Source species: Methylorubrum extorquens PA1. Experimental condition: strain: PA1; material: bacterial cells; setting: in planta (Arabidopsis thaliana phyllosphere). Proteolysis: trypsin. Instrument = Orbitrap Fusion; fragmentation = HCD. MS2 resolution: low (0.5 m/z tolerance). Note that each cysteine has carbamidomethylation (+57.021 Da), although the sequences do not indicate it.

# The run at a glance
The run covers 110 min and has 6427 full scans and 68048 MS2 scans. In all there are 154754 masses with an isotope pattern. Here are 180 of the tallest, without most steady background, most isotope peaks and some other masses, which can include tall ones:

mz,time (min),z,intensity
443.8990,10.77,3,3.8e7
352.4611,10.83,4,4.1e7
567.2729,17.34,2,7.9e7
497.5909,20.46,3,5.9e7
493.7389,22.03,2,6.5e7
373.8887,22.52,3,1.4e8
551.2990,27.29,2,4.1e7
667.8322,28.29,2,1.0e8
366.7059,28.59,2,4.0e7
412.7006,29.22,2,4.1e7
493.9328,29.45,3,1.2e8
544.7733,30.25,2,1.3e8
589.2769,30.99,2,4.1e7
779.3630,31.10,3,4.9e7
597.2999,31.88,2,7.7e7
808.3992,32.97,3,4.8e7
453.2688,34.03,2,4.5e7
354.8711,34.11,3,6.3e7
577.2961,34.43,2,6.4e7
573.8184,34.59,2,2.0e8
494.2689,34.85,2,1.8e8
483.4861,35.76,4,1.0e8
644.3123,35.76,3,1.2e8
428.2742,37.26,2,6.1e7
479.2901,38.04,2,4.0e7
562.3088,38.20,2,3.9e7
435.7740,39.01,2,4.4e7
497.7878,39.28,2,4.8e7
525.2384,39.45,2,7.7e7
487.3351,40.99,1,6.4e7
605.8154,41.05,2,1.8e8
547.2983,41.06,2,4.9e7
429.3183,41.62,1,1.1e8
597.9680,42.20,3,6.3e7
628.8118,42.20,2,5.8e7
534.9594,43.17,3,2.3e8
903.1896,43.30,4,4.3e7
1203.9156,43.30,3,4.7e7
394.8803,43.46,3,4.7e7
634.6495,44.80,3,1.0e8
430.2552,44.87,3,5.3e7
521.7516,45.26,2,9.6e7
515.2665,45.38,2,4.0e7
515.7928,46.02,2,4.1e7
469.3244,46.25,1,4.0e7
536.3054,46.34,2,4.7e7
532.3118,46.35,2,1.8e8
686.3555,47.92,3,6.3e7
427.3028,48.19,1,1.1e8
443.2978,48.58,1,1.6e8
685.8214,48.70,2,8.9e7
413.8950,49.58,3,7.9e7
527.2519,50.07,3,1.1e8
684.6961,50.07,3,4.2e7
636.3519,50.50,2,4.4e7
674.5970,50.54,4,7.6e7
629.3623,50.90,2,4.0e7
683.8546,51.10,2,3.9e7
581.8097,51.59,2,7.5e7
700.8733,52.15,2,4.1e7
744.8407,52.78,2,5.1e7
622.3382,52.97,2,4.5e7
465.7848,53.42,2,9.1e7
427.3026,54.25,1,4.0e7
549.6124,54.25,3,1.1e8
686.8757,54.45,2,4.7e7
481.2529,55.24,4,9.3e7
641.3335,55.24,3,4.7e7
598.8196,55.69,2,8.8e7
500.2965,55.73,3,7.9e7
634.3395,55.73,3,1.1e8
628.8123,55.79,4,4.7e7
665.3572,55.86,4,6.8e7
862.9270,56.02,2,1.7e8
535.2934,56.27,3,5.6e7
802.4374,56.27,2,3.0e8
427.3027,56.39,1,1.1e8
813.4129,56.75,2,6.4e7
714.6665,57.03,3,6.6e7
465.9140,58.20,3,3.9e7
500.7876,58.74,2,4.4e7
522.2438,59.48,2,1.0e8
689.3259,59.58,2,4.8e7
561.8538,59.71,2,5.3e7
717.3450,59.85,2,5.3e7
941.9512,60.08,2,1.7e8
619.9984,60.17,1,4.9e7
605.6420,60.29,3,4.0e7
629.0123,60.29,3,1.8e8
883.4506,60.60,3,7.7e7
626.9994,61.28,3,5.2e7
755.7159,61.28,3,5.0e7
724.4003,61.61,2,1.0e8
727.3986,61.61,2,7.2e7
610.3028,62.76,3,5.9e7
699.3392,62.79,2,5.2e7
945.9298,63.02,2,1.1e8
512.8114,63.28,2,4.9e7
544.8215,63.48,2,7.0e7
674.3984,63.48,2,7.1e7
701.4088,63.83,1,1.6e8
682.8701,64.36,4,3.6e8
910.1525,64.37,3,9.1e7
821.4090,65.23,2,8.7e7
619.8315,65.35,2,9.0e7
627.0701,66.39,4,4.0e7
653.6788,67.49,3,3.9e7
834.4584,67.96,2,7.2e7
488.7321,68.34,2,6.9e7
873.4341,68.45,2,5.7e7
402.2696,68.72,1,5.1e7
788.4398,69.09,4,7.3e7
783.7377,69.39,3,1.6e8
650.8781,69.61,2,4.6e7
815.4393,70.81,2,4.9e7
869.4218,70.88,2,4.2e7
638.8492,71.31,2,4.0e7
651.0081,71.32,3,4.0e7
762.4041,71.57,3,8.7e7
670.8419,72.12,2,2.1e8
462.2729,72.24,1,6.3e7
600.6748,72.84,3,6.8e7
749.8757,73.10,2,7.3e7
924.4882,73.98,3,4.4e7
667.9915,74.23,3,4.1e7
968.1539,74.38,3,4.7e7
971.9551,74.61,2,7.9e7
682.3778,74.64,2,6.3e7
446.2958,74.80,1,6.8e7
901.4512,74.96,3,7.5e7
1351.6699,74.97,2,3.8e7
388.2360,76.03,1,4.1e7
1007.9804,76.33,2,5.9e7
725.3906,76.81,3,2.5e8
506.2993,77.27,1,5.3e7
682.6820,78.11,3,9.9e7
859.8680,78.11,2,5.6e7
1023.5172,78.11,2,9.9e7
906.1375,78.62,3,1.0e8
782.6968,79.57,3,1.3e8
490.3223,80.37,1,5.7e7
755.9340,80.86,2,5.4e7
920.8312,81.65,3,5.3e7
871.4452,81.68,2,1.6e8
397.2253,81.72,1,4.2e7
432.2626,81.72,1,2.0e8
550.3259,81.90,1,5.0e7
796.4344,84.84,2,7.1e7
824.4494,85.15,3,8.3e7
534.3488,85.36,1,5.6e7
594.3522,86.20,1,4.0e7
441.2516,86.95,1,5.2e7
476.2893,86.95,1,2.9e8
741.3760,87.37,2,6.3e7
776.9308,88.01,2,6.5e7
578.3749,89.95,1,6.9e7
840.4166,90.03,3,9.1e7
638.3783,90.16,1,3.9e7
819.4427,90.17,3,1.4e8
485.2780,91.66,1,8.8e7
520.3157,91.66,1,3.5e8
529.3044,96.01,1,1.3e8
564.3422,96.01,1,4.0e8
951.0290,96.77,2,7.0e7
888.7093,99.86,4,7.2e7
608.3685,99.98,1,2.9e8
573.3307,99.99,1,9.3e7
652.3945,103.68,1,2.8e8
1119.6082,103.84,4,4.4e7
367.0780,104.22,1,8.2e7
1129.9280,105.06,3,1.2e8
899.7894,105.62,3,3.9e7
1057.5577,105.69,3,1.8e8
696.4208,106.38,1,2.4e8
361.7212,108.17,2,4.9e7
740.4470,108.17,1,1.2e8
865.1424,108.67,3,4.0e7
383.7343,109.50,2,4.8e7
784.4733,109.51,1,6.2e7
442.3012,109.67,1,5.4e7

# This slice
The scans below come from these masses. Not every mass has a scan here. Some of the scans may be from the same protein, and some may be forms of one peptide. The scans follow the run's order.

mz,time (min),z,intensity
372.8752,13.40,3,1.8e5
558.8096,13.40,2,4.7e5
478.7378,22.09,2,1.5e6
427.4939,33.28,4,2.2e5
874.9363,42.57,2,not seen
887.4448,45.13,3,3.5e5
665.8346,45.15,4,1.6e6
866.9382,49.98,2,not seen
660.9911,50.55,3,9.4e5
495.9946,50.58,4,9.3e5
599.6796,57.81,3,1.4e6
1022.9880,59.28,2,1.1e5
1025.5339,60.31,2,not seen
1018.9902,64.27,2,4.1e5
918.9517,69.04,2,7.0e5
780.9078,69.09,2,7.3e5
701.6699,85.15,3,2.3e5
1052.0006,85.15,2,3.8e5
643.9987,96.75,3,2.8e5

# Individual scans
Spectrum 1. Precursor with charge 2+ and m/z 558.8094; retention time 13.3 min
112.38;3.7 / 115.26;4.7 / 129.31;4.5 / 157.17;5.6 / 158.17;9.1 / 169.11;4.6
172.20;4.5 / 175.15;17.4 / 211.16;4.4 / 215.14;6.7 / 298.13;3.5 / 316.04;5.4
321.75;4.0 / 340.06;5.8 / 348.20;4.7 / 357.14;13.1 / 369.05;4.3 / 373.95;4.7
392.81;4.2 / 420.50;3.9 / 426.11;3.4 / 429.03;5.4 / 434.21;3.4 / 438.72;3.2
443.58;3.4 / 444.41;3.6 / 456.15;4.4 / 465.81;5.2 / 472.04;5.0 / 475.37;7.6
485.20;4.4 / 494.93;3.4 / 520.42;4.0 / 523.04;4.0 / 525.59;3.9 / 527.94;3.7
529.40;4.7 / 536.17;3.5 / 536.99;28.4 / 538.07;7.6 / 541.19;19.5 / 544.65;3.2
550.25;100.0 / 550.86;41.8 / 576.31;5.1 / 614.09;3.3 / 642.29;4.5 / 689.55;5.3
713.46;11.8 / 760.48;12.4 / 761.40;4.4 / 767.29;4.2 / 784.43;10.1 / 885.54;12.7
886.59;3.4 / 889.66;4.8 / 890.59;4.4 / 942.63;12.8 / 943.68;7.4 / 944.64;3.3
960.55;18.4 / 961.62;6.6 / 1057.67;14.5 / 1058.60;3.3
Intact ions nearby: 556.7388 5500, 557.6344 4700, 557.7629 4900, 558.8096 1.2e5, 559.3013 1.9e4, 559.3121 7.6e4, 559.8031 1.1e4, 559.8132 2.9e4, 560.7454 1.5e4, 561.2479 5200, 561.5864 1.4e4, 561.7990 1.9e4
Matches:
- RAEALTAATGR 99%
Protein: Homoserine dehydrogenase (KEC54_11305, A0AAX3WKY6, Methylorubrum extorquens)
What each peak is: 550.25: precursor-H2O²⁺, 541.19: b5, 960.55: y10, 175.15: y1, 357.14: b3, 942.63: b10, 885.54: b9, 760.48: y8, 713.46: b7, 784.43: b8, 158.17: y1-NH3, 475.37: y5, 215.14: y2-NH3, 961.62: y10+i, 157.17: y1-H2O, 689.55: y7, 576.31: y6, 889.66: y9, 642.29: b6, 761.40: y8+i, 211.16: b2-NH3, 886.59: b9+i

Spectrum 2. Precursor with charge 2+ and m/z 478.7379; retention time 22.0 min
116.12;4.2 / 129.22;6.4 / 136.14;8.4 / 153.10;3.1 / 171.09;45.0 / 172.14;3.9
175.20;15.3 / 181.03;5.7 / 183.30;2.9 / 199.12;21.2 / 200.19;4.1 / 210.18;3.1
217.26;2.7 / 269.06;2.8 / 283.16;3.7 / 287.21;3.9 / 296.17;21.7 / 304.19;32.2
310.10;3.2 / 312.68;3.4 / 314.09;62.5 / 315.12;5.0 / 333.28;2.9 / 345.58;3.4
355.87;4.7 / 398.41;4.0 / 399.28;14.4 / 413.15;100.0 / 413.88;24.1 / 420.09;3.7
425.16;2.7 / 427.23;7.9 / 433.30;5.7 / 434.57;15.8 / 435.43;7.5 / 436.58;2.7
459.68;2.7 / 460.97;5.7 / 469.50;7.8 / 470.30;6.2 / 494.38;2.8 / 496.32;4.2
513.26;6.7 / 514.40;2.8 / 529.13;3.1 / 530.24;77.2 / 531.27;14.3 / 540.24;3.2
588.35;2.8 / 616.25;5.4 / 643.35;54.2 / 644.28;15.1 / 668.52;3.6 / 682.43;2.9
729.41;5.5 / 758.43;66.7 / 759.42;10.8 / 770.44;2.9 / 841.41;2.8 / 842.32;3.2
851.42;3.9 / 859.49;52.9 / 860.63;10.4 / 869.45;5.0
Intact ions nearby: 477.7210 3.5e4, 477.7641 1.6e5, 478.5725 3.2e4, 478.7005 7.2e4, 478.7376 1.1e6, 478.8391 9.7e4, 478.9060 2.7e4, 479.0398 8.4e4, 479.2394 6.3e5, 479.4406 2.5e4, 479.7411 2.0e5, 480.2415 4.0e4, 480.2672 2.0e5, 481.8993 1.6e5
Matches:
- PTDLPEER 99%
Protein: PRC-barrel domain-containing protein (BK022_22635, A0A1S1P1B0, Methylorubrum extorquens)
What each peak is: 530.24: y4, 758.43: y6, 314.09: b3, 643.35: y5, 859.49: y7, 171.09: a2, 304.19: y2, 296.17: b3-H2O, 199.12: b2, 175.20: y1, 644.28: y5+i, 399.28: a4, 531.27: y4+i, 759.42: y6+i, 860.63: y7+i, 427.23: b4, 513.26: y4-NH3, 181.03: b2-H2O, 433.30: y3, 496.32: a5, 287.21: y2-NH3, 514.40: y4-NH3+i, 841.41: y7-H2O

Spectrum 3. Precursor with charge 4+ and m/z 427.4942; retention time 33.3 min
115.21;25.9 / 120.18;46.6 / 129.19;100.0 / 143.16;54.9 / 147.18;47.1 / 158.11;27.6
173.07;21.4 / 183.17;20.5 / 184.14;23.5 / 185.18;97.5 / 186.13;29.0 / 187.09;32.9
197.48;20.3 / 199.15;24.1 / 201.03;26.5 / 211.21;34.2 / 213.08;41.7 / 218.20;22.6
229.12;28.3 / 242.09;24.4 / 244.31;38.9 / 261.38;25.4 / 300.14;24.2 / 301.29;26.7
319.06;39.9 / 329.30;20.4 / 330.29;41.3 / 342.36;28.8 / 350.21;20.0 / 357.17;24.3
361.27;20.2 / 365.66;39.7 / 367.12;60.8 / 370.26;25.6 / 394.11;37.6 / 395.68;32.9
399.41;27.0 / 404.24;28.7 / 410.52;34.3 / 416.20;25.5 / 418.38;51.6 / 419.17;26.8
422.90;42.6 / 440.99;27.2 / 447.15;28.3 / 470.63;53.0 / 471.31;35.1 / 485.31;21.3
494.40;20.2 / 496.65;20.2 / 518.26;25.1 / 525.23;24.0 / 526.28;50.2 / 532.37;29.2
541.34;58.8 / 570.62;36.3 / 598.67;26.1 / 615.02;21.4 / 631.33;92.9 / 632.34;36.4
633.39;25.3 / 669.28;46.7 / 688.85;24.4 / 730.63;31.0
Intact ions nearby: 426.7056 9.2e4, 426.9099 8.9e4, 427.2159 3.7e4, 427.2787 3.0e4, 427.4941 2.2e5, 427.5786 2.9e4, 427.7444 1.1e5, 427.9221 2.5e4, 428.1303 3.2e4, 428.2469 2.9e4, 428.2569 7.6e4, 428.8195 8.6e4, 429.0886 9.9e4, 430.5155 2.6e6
Matches:
- AAVEAALGAGKHVVTANK 99%
Protein: Homoserine dehydrogenase (KEC54_11305, A0AAX3WKY6, Methylorubrum extorquens)
What each peak is: 129.19: y1-H2O, 631.33: y6, 541.34: y11²⁺, 143.16: b2, 470.63: b11²⁺, 147.18: y1, 669.28: y14²⁺, 632.34: y6+i, 532.37: y5, 342.36: y10³⁺ or b8²⁺, 115.21: a2, 261.38: y2, 242.09: b3

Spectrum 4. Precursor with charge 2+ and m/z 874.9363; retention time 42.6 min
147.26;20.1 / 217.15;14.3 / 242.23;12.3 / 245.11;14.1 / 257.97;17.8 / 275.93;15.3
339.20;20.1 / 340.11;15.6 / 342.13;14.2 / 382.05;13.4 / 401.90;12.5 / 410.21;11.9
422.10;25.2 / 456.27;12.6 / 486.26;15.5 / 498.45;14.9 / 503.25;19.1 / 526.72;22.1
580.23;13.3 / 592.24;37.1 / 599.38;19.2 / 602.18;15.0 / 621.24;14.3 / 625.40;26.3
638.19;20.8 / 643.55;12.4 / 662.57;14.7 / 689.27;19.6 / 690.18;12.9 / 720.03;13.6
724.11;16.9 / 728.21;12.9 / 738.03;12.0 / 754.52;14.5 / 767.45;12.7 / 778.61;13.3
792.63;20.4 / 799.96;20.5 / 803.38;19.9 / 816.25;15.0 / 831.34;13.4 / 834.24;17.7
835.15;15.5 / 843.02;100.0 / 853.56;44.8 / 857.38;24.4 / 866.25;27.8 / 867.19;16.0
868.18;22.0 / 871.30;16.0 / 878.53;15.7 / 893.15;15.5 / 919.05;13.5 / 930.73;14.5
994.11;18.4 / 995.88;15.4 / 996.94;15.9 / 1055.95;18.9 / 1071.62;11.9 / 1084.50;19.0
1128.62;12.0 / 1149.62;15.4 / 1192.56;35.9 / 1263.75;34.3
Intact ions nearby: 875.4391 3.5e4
Matches:
- FPLQAGEQGQTAVM(+15.99)QK 99%
Protein: Protein-export membrane protein SecF (secF, A0A1S1PA29, Methylorubrum extorquens)
What each peak is: 853.56: b8-H2O, 592.24: y5, 1192.56: y11, 1263.75: y12, 866.25: precursor-H2O²⁺, 422.10: y3, 147.26: y1, 803.38: y7-H2O, 503.25: y4-H2O, 871.30: b8, 878.53: y8, 486.26: b4, 217.15: a2, 245.11: b2

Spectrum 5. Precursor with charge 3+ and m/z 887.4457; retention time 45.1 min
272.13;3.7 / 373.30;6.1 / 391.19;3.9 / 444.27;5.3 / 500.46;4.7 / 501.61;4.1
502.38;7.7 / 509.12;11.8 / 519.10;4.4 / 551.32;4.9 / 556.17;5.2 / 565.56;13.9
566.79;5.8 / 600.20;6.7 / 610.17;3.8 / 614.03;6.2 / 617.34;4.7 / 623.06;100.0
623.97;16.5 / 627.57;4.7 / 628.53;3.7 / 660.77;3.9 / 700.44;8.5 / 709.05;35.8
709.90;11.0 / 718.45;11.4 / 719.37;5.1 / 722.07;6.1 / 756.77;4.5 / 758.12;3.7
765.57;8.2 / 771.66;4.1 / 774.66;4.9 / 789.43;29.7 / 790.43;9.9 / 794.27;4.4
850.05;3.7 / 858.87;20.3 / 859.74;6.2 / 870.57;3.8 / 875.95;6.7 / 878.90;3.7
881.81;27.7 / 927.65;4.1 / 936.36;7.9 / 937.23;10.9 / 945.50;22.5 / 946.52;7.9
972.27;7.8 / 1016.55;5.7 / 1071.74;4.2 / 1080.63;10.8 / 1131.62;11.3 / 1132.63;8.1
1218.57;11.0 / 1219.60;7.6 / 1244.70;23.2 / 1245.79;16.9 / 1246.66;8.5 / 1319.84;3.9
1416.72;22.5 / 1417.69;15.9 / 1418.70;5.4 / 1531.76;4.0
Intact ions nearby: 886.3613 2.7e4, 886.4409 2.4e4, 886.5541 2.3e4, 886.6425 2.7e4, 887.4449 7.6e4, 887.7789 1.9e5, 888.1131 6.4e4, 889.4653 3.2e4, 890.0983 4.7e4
Matches:
- AYRKPGTLELDPTSGEGVATDETPR 99%
Protein: PRC-barrel domain-containing protein (BK022_22635, A0A1S1P1B0, Methylorubrum extorquens)
What each peak is: 623.06: b11²⁺, 709.05: y14²⁺, 789.43: y7, 881.81: precursor-H2O³⁺, 1244.70: b11, 1416.72: y14, 945.50: y9, 858.87: b16²⁺, 1245.79: b11+i, 1417.69: y14+i, 565.56: b10²⁺, 509.12: b9²⁺, 718.45: y6, 1131.62: y11, 1218.57: y12, 790.43: y7+i, 765.57: b14²⁺, 1132.63: y11+i, 946.52: y9+i, 972.27: b19²⁺, 1219.60: y12+i, 722.07: b13²⁺, 1016.55: b9, 444.27: b8²⁺, 719.37: y6+i, 617.34: y5, 1531.76: y15, 391.19: b3, 272.13: y2

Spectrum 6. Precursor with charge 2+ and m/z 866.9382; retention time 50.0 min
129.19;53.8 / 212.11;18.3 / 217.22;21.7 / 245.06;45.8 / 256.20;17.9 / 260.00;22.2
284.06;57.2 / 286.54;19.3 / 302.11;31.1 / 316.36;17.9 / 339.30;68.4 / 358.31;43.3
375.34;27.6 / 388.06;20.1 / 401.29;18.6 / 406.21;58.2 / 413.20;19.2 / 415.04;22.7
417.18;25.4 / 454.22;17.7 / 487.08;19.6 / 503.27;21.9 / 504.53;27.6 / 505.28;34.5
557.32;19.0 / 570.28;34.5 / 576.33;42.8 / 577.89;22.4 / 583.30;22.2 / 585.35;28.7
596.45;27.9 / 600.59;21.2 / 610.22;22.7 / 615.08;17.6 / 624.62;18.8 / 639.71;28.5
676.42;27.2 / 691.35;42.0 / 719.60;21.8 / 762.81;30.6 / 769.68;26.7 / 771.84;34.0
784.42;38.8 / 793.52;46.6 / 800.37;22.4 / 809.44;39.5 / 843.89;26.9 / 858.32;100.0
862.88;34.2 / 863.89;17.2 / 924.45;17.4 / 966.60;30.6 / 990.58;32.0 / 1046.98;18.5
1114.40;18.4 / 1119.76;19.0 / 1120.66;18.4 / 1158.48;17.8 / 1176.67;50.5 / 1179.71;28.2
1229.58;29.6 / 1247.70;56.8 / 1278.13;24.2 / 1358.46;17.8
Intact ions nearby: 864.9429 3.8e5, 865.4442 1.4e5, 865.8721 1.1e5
Against scan 4, the neutral mass is about 16.00 Da lighter. Shared peaks include that scan's b2. Moved by the same mass: scan 4's y3 to 406.21, y5 to 576.33, y11 to 1176.67, y12 to 1247.70.
Matches:
- FPLQAGEQGQTAVMQK 99%
Protein: Protein-export membrane protein SecF (secF, A0A1S1PA29, Methylorubrum extorquens)
What each peak is: 858.32: precursor-H2O²⁺, 406.21: y3, 1247.70: y12, 129.19: y1-H2O, 1176.67: y11, 793.52: y15²⁺, 245.06: b2, 358.31: b3, 576.33: y5, 505.28: y4, 990.58: y9, 1229.58: y12-H2O, 596.45: b6-H2O, 217.22: a2, 1119.76: y10, 557.32: b5, 624.62: y12²⁺

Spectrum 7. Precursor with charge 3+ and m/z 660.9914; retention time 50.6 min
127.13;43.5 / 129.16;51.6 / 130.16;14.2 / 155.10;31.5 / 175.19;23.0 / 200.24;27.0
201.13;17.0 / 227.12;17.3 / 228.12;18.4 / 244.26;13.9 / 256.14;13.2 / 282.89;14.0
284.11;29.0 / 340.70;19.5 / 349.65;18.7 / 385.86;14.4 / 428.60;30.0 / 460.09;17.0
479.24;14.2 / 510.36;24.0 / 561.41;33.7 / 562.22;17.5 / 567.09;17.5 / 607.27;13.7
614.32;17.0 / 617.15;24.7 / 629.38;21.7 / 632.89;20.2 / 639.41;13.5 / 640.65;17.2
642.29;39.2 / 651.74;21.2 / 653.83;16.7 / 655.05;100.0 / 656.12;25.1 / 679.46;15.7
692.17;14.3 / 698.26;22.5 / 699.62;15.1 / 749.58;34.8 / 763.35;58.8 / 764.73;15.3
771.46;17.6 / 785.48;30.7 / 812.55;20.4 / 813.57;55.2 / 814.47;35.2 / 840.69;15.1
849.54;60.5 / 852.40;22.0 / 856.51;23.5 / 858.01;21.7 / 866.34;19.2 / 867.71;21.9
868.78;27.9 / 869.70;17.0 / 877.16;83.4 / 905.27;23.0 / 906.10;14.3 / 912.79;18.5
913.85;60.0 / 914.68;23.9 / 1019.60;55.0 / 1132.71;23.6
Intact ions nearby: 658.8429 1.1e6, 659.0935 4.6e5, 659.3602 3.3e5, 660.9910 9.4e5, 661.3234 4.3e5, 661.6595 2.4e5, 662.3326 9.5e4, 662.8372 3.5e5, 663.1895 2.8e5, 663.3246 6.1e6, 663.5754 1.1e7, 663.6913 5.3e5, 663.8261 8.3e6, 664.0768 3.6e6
Matches:
- GPEAEDHILYASHTVWR 99%
Protein: Antibiotic biosynthesis monooxygenase (BK022_06190, A0A1S1P6U2, Methylorubrum extorquens)
What each peak is: 655.05: precursor-H2O³⁺, 849.54: y14²⁺ or b8, 913.85: y15²⁺, 1019.60: y8, 127.13: a2, 642.29: b12²⁺ or y16³⁺, 749.58: y12²⁺, 561.41: y4, 155.10: b2, 785.48: y6, 284.11: b3, 510.36: y8²⁺, 1132.71: y9, 856.51: y7, 175.19: y1, 567.09: y9²⁺, 840.69: y14-H2O²⁺, 692.17: y11²⁺, 256.14: a3

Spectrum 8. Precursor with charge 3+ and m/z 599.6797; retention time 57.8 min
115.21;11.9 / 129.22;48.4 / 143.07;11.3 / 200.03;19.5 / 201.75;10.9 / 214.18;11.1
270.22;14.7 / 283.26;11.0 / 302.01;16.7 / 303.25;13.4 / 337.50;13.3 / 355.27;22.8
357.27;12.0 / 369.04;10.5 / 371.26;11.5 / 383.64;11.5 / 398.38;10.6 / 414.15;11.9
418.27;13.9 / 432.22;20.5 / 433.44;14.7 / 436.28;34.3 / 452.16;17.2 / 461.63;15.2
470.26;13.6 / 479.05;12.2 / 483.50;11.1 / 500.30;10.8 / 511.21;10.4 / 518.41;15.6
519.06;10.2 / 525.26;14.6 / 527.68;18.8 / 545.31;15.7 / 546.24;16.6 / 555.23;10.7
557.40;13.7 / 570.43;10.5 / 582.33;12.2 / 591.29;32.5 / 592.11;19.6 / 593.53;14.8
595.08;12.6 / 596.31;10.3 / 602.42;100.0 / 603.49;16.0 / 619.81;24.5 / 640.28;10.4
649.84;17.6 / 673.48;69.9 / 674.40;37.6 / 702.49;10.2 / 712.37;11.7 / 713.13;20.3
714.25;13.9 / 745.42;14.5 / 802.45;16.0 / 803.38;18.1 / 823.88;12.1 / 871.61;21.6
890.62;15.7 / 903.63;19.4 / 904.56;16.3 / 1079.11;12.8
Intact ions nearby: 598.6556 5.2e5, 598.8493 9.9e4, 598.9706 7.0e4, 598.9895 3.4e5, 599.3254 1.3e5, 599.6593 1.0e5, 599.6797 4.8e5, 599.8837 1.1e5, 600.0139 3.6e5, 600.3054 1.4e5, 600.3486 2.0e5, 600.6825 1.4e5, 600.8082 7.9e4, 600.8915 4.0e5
Matches:
- IKLLGVAQATEAGIEQR 99%
Protein: Homoserine dehydrogenase (KEC54_11305, A0AAX3WKY6, Methylorubrum extorquens)
What each peak is: 602.42: y5, 673.48: y6, 674.40: y6+i, 355.27: b3, 432.22: y3, 903.63: y8, 603.49: y5+i, 802.45: y7, 545.31: y4, 303.25: y2, 214.18: a2

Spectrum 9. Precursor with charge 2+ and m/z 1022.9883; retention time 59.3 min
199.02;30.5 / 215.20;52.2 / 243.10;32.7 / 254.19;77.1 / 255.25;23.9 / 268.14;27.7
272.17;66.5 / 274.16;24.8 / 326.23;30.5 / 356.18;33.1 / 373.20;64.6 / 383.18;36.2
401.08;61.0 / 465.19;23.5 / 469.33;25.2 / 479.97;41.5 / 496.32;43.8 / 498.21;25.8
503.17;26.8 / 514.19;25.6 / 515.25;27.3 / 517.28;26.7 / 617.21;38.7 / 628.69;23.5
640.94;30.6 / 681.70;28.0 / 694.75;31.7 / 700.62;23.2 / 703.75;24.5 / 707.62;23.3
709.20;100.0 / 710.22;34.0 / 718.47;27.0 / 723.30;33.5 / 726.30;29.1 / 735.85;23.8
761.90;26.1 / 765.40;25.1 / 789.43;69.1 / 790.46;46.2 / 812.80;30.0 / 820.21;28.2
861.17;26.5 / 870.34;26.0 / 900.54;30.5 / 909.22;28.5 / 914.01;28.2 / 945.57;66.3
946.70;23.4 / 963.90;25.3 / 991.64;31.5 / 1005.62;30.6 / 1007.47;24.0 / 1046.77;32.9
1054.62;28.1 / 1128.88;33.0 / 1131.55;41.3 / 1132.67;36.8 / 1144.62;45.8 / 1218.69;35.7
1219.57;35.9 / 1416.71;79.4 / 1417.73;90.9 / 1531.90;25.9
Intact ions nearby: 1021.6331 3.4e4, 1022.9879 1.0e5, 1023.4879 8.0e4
Against scan 5, this peptide measures about 615.35 Da lighter. Shared peaks include that scan's y5, y6, y7, y9, y11, y12, y14 and y15. Shifted by that mass: scan 5's b9 to 401.08 (b4 here).
Matches:
- GTLELDPTSGEGVATDETPR 99%
Protein: PRC-barrel domain-containing protein (BK022_22635, A0A1S1P1B0, Methylorubrum extorquens)
What each peak is: 1416.71: y14, 254.19: b3-H2O or y2-H2O, 789.43: y7, 272.17: y2 or b3, 945.57: y9, 373.20: y3, 401.08: b4, 496.32: b5-H2O, 1131.55: y11, 617.21: y5, 1132.67: y11+i, 383.18: b4-H2O, 1218.69: y12, 726.30: b7, 718.47: y6, 1531.90: y15, 514.19: b5, 946.70: y9+i

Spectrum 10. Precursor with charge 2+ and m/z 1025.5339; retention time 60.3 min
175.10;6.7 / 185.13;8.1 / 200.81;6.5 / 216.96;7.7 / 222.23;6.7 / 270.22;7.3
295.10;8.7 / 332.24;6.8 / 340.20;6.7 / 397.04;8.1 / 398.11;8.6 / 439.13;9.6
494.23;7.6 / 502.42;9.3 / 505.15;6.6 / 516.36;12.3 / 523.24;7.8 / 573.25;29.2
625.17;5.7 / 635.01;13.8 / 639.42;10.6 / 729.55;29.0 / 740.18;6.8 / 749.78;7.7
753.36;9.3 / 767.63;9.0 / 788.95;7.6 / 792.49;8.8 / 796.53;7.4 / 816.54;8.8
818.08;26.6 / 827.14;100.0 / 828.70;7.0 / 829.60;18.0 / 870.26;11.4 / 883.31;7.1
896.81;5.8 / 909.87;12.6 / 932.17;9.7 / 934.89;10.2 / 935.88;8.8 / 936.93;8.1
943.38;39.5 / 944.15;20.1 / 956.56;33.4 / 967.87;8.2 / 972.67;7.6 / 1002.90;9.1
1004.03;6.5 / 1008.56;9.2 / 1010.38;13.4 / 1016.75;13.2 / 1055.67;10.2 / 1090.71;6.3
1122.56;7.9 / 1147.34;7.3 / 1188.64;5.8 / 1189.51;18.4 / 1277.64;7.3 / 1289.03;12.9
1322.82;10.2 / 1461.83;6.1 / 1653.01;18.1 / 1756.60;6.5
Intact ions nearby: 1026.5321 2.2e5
Matches:
- GPDGAPQGTTLVNIGVGPSNAK 90%
Protein: AMP nucleosidase (amn, A0A2N9AXZ8, Methylorubrum extorquens)
What each peak is: 827.14: y17²⁺, 956.56: y10, 573.25: y6, 729.55: y8, 818.08: y17-H2O²⁺, 1653.01: y17, 1016.75: precursor-H2O²⁺, 516.36: y5, 1055.67: y11, 753.36: a9, 398.11: b5, 270.22: b3, 332.24: y3

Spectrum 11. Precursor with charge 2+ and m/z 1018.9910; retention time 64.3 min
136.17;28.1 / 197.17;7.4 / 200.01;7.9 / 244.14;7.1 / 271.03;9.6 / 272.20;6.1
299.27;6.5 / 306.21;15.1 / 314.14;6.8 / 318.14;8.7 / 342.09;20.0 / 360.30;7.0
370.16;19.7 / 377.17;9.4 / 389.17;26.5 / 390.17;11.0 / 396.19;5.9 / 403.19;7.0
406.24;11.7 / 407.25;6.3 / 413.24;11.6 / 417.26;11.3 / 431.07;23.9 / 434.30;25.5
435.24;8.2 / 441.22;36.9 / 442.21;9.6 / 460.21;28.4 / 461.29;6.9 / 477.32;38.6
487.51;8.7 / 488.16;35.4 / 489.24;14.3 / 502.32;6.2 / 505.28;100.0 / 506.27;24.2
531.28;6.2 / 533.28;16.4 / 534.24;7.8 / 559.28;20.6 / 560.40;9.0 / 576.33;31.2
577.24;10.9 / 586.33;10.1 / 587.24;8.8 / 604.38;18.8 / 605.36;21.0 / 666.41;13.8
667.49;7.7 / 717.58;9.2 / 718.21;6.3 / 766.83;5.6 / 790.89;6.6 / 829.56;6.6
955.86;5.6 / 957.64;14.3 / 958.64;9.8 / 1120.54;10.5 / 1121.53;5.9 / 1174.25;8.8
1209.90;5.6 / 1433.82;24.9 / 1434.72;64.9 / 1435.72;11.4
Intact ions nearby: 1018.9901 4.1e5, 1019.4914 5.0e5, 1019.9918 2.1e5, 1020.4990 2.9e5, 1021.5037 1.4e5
Matches:
- AAYAGAVPTDYGAYGYTAVR 90%
Protein: ABC transporter substrate-binding protein (KEC54_07240, A0A2N9AVN4, Methylorubrum extorquens)
What each peak is: 505.28: b6, 477.32: a6, 576.33: a7, 136.17: Y immonium, 434.30: b5, 1433.82: y13, 506.27: b6+i, 604.38: b7, 306.21: b3, 957.64: y9, 666.41: y6, 406.24: a5, 417.26: b5-NH3, 1120.54: y10, 586.33: b7-H2O, 958.64: y9+i, 377.17: b4, 717.58: y13²⁺, 435.24: b5+i, 667.49: y6+i, 360.30: b4-NH3, 829.56: y7, 1121.53: y10+i, 766.83: y14²⁺

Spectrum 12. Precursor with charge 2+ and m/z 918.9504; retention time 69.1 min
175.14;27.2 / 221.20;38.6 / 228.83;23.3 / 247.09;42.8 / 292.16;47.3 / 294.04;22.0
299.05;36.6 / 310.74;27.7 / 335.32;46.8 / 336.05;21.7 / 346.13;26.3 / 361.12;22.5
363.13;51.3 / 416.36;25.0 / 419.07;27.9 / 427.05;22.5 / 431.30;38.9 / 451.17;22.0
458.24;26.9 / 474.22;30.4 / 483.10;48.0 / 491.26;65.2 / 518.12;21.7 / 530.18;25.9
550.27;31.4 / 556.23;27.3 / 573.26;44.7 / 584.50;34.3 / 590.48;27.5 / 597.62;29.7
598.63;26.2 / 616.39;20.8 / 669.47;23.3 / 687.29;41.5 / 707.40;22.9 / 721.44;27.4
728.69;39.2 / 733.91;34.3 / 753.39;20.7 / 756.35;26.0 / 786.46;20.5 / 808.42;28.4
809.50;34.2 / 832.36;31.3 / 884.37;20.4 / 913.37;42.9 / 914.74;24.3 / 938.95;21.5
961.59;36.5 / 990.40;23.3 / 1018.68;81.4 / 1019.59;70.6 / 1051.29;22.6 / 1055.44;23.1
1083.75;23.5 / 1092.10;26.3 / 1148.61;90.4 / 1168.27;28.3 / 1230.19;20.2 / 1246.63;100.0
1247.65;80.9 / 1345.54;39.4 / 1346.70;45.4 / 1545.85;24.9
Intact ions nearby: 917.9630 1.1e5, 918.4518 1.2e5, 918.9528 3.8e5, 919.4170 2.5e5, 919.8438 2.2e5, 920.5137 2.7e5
Matches:
- (+42.01)-MDTTVVPGGLPHQTEGR 60%
Protein: Uncharacterized protein (TK0001_4061, A0A2N9ATM6, Methylorubrum extorquens), if the peptide is right
What each peak is: 1148.61: y11, 1247.65: y12 or b12, 491.26: b4, 1346.70: y13, 175.14: y1, 361.12: y3, 786.46: b7

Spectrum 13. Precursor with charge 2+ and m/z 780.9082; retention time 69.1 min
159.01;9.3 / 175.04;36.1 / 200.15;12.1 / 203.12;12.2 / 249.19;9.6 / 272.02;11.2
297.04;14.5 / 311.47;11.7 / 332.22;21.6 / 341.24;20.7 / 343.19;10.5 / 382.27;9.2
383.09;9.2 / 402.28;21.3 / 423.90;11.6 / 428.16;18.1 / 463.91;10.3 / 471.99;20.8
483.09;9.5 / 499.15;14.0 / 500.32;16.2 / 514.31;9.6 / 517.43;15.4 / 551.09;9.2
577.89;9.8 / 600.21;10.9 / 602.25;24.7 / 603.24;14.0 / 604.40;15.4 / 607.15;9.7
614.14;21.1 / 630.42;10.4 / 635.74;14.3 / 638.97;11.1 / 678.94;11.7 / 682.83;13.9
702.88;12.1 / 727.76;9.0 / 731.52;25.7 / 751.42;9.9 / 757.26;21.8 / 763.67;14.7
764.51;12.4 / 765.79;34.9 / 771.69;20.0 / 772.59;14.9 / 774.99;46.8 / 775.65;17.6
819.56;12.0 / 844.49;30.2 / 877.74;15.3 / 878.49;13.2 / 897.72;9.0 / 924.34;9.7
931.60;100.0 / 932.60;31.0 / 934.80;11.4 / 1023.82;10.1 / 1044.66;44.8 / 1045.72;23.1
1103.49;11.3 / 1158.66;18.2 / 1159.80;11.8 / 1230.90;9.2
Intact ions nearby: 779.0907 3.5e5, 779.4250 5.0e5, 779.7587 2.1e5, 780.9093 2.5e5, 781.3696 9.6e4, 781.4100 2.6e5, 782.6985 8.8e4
Matches:
- MAEANISIESIVQR 99%
Protein: Homoserine dehydrogenase (KEC54_11305, A0AAX3WKY6, Methylorubrum extorquens)
What each peak is: 931.60: y8, 1044.66: y9, 175.04: a2 or y1, 932.60: y8+i, 844.49: y7, 731.52: y6, 602.25: a6 or y5, 1045.72: y9+i, 332.22: b3, 402.28: y3, 1158.66: y10, 500.32: b5-NH3, 499.15: b5-H2O, 203.12: b2, 1159.80: y10+i, 630.42: b6

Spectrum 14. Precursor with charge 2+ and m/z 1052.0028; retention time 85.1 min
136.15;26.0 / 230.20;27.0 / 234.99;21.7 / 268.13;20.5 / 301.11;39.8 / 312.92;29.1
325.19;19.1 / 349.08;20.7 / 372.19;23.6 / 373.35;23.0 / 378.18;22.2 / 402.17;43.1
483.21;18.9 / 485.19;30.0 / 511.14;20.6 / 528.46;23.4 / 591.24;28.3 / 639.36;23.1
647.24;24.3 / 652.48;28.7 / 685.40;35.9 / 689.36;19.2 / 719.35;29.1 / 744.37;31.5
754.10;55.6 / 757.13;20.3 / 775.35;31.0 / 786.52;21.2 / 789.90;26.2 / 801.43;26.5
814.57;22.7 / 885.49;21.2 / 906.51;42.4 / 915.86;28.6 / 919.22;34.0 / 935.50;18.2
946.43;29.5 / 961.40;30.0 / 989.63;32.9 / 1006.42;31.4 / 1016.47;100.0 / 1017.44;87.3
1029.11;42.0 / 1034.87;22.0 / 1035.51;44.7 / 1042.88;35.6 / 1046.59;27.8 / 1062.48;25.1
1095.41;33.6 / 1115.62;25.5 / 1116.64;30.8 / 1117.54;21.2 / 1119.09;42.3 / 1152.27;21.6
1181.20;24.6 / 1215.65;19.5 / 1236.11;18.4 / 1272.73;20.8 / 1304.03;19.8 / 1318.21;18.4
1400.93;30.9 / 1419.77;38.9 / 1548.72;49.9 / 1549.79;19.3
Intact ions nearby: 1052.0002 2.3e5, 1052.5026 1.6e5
Matches:
- LAGGADAFEGVVGASNYYWR 90%
Protein: ABC transporter substrate-binding protein (KEC54_07240, A0A2N9AVN4, Methylorubrum extorquens)
What each peak is: 1016.47: y8, 685.40: b8-H2O, 1042.88: precursor-H2O²⁺, 1400.93: y12, 485.19: b6, 801.43: y5, 136.15: Y immonium, 1115.62: y9, 814.57: b9-H2O, 1215.65: b14

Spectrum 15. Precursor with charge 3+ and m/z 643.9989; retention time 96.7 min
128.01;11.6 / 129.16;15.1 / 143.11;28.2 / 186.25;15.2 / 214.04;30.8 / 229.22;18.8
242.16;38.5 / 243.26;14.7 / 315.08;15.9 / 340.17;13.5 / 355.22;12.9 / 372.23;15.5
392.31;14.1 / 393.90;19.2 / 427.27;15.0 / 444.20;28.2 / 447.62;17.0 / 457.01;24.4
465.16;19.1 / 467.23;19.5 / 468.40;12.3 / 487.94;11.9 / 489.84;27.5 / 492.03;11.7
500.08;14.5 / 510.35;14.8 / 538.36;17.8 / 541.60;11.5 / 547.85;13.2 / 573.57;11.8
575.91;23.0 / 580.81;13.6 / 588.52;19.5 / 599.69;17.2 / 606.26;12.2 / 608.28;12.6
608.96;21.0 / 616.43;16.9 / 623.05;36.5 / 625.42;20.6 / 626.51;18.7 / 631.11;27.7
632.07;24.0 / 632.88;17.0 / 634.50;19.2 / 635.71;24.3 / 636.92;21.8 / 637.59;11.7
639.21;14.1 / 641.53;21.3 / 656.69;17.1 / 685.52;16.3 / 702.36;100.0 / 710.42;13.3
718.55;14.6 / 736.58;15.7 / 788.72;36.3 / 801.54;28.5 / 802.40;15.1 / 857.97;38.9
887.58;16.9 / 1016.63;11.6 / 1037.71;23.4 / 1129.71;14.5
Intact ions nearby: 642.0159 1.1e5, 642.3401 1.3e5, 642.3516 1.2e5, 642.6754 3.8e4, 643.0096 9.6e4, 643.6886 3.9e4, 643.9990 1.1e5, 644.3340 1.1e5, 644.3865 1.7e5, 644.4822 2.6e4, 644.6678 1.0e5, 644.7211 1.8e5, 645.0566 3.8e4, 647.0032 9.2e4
Matches:
- SPEIDVFVELVGGSEGPAK 99%
Protein: Homoserine dehydrogenase (KEC54_11305, A0AAX3WKY6, Methylorubrum extorquens)
What each peak is: 702.36: y8, 788.72: b7, 801.54: y9, 641.53: b6, 588.52: y6, 634.50: b12-H2O²⁺, 887.58: b8, 685.52: y8-NH3, 802.40: y9+i, 1129.71: b10, 500.08: b9-H2O²⁺, 1016.63: b9

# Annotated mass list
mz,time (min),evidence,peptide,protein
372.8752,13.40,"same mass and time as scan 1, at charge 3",RAEALTAATGR,Homoserine dehydrogenase (A0AAX3WKY6)
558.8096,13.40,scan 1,RAEALTAATGR,Homoserine dehydrogenase (A0AAX3WKY6)
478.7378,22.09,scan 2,PTDLPEER,PRC-barrel domain-containing protein (A0A1S1P1B0)
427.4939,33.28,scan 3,AAVEAALGAGKHVVTANK,Homoserine dehydrogenase (A0AAX3WKY6)
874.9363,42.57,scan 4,FPLQAGEQGQTAVM(+15.99)QK,secF
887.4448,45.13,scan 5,AYRKPGTLELDPTSGEGVATDETPR,PRC-barrel domain-containing protein (A0A1S1P1B0)
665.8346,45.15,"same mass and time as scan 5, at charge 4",AYRKPGTLELDPTSGEGVATDETPR,PRC-barrel domain-containing protein (A0A1S1P1B0)
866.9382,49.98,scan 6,FPLQAGEQGQTAVMQK,secF
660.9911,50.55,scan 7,GPEAEDHILYASHTVWR,Antibiotic biosynthesis monooxygenase (A0A1S1P6U2)
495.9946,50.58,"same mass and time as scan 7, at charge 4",GPEAEDHILYASHTVWR,Antibiotic biosynthesis monooxygenase (A0A1S1P6U2)
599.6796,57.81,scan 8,IKLLGVAQATEAGIEQR,Homoserine dehydrogenase (A0AAX3WKY6)
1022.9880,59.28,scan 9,GTLELDPTSGEGVATDETPR,PRC-barrel domain-containing protein (A0A1S1P1B0)
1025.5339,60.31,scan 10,GPDGAPQGTTLVNIGVGPSNAK,amn
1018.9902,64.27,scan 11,AAYAGAVPTDYGAYGYTAVR,ABC transporter substrate-binding protein (A0A2N9AVN4)
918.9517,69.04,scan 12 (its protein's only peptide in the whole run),(+42.01)-MDTTVVPGGLPHQTEGR (uncertain),"Uncharacterized protein (A0A2N9ATM6), if the peptide is right (rests on one peptide)"
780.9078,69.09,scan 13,MAEANISIESIVQR,Homoserine dehydrogenase (A0AAX3WKY6)
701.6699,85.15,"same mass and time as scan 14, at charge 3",LAGGADAFEGVVGASNYYWR,ABC transporter substrate-binding protein (A0A2N9AVN4)
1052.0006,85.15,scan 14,LAGGADAFEGVVGASNYYWR,ABC transporter substrate-binding protein (A0A2N9AVN4)
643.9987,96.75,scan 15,SPEIDVFVELVGGSEGPAK,Homoserine dehydrogenase (A0AAX3WKY6)

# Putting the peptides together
- Scans 1, 3, 8, 13 and 15: 5 peptides of Homoserine dehydrogenase (KEC54_11305, A0AAX3WKY6, Methylorubrum extorquens). These scans cover residues 26-36, 71-107, 248-264 and 370-383 of its 440 residues.
- Scans 2, 5 and 9: 3 peptides of PRC-barrel domain-containing protein (BK022_22635, A0A1S1P1B0, Methylorubrum extorquens). These scans cover residues 2-34 of its 146 residues.
- Scans 11 and 14: 2 peptides of ABC transporter substrate-binding protein (KEC54_07240, A0A2N9AVN4, Methylorubrum extorquens). These scans cover residues 273-292 and 309-328 of its 415 residues.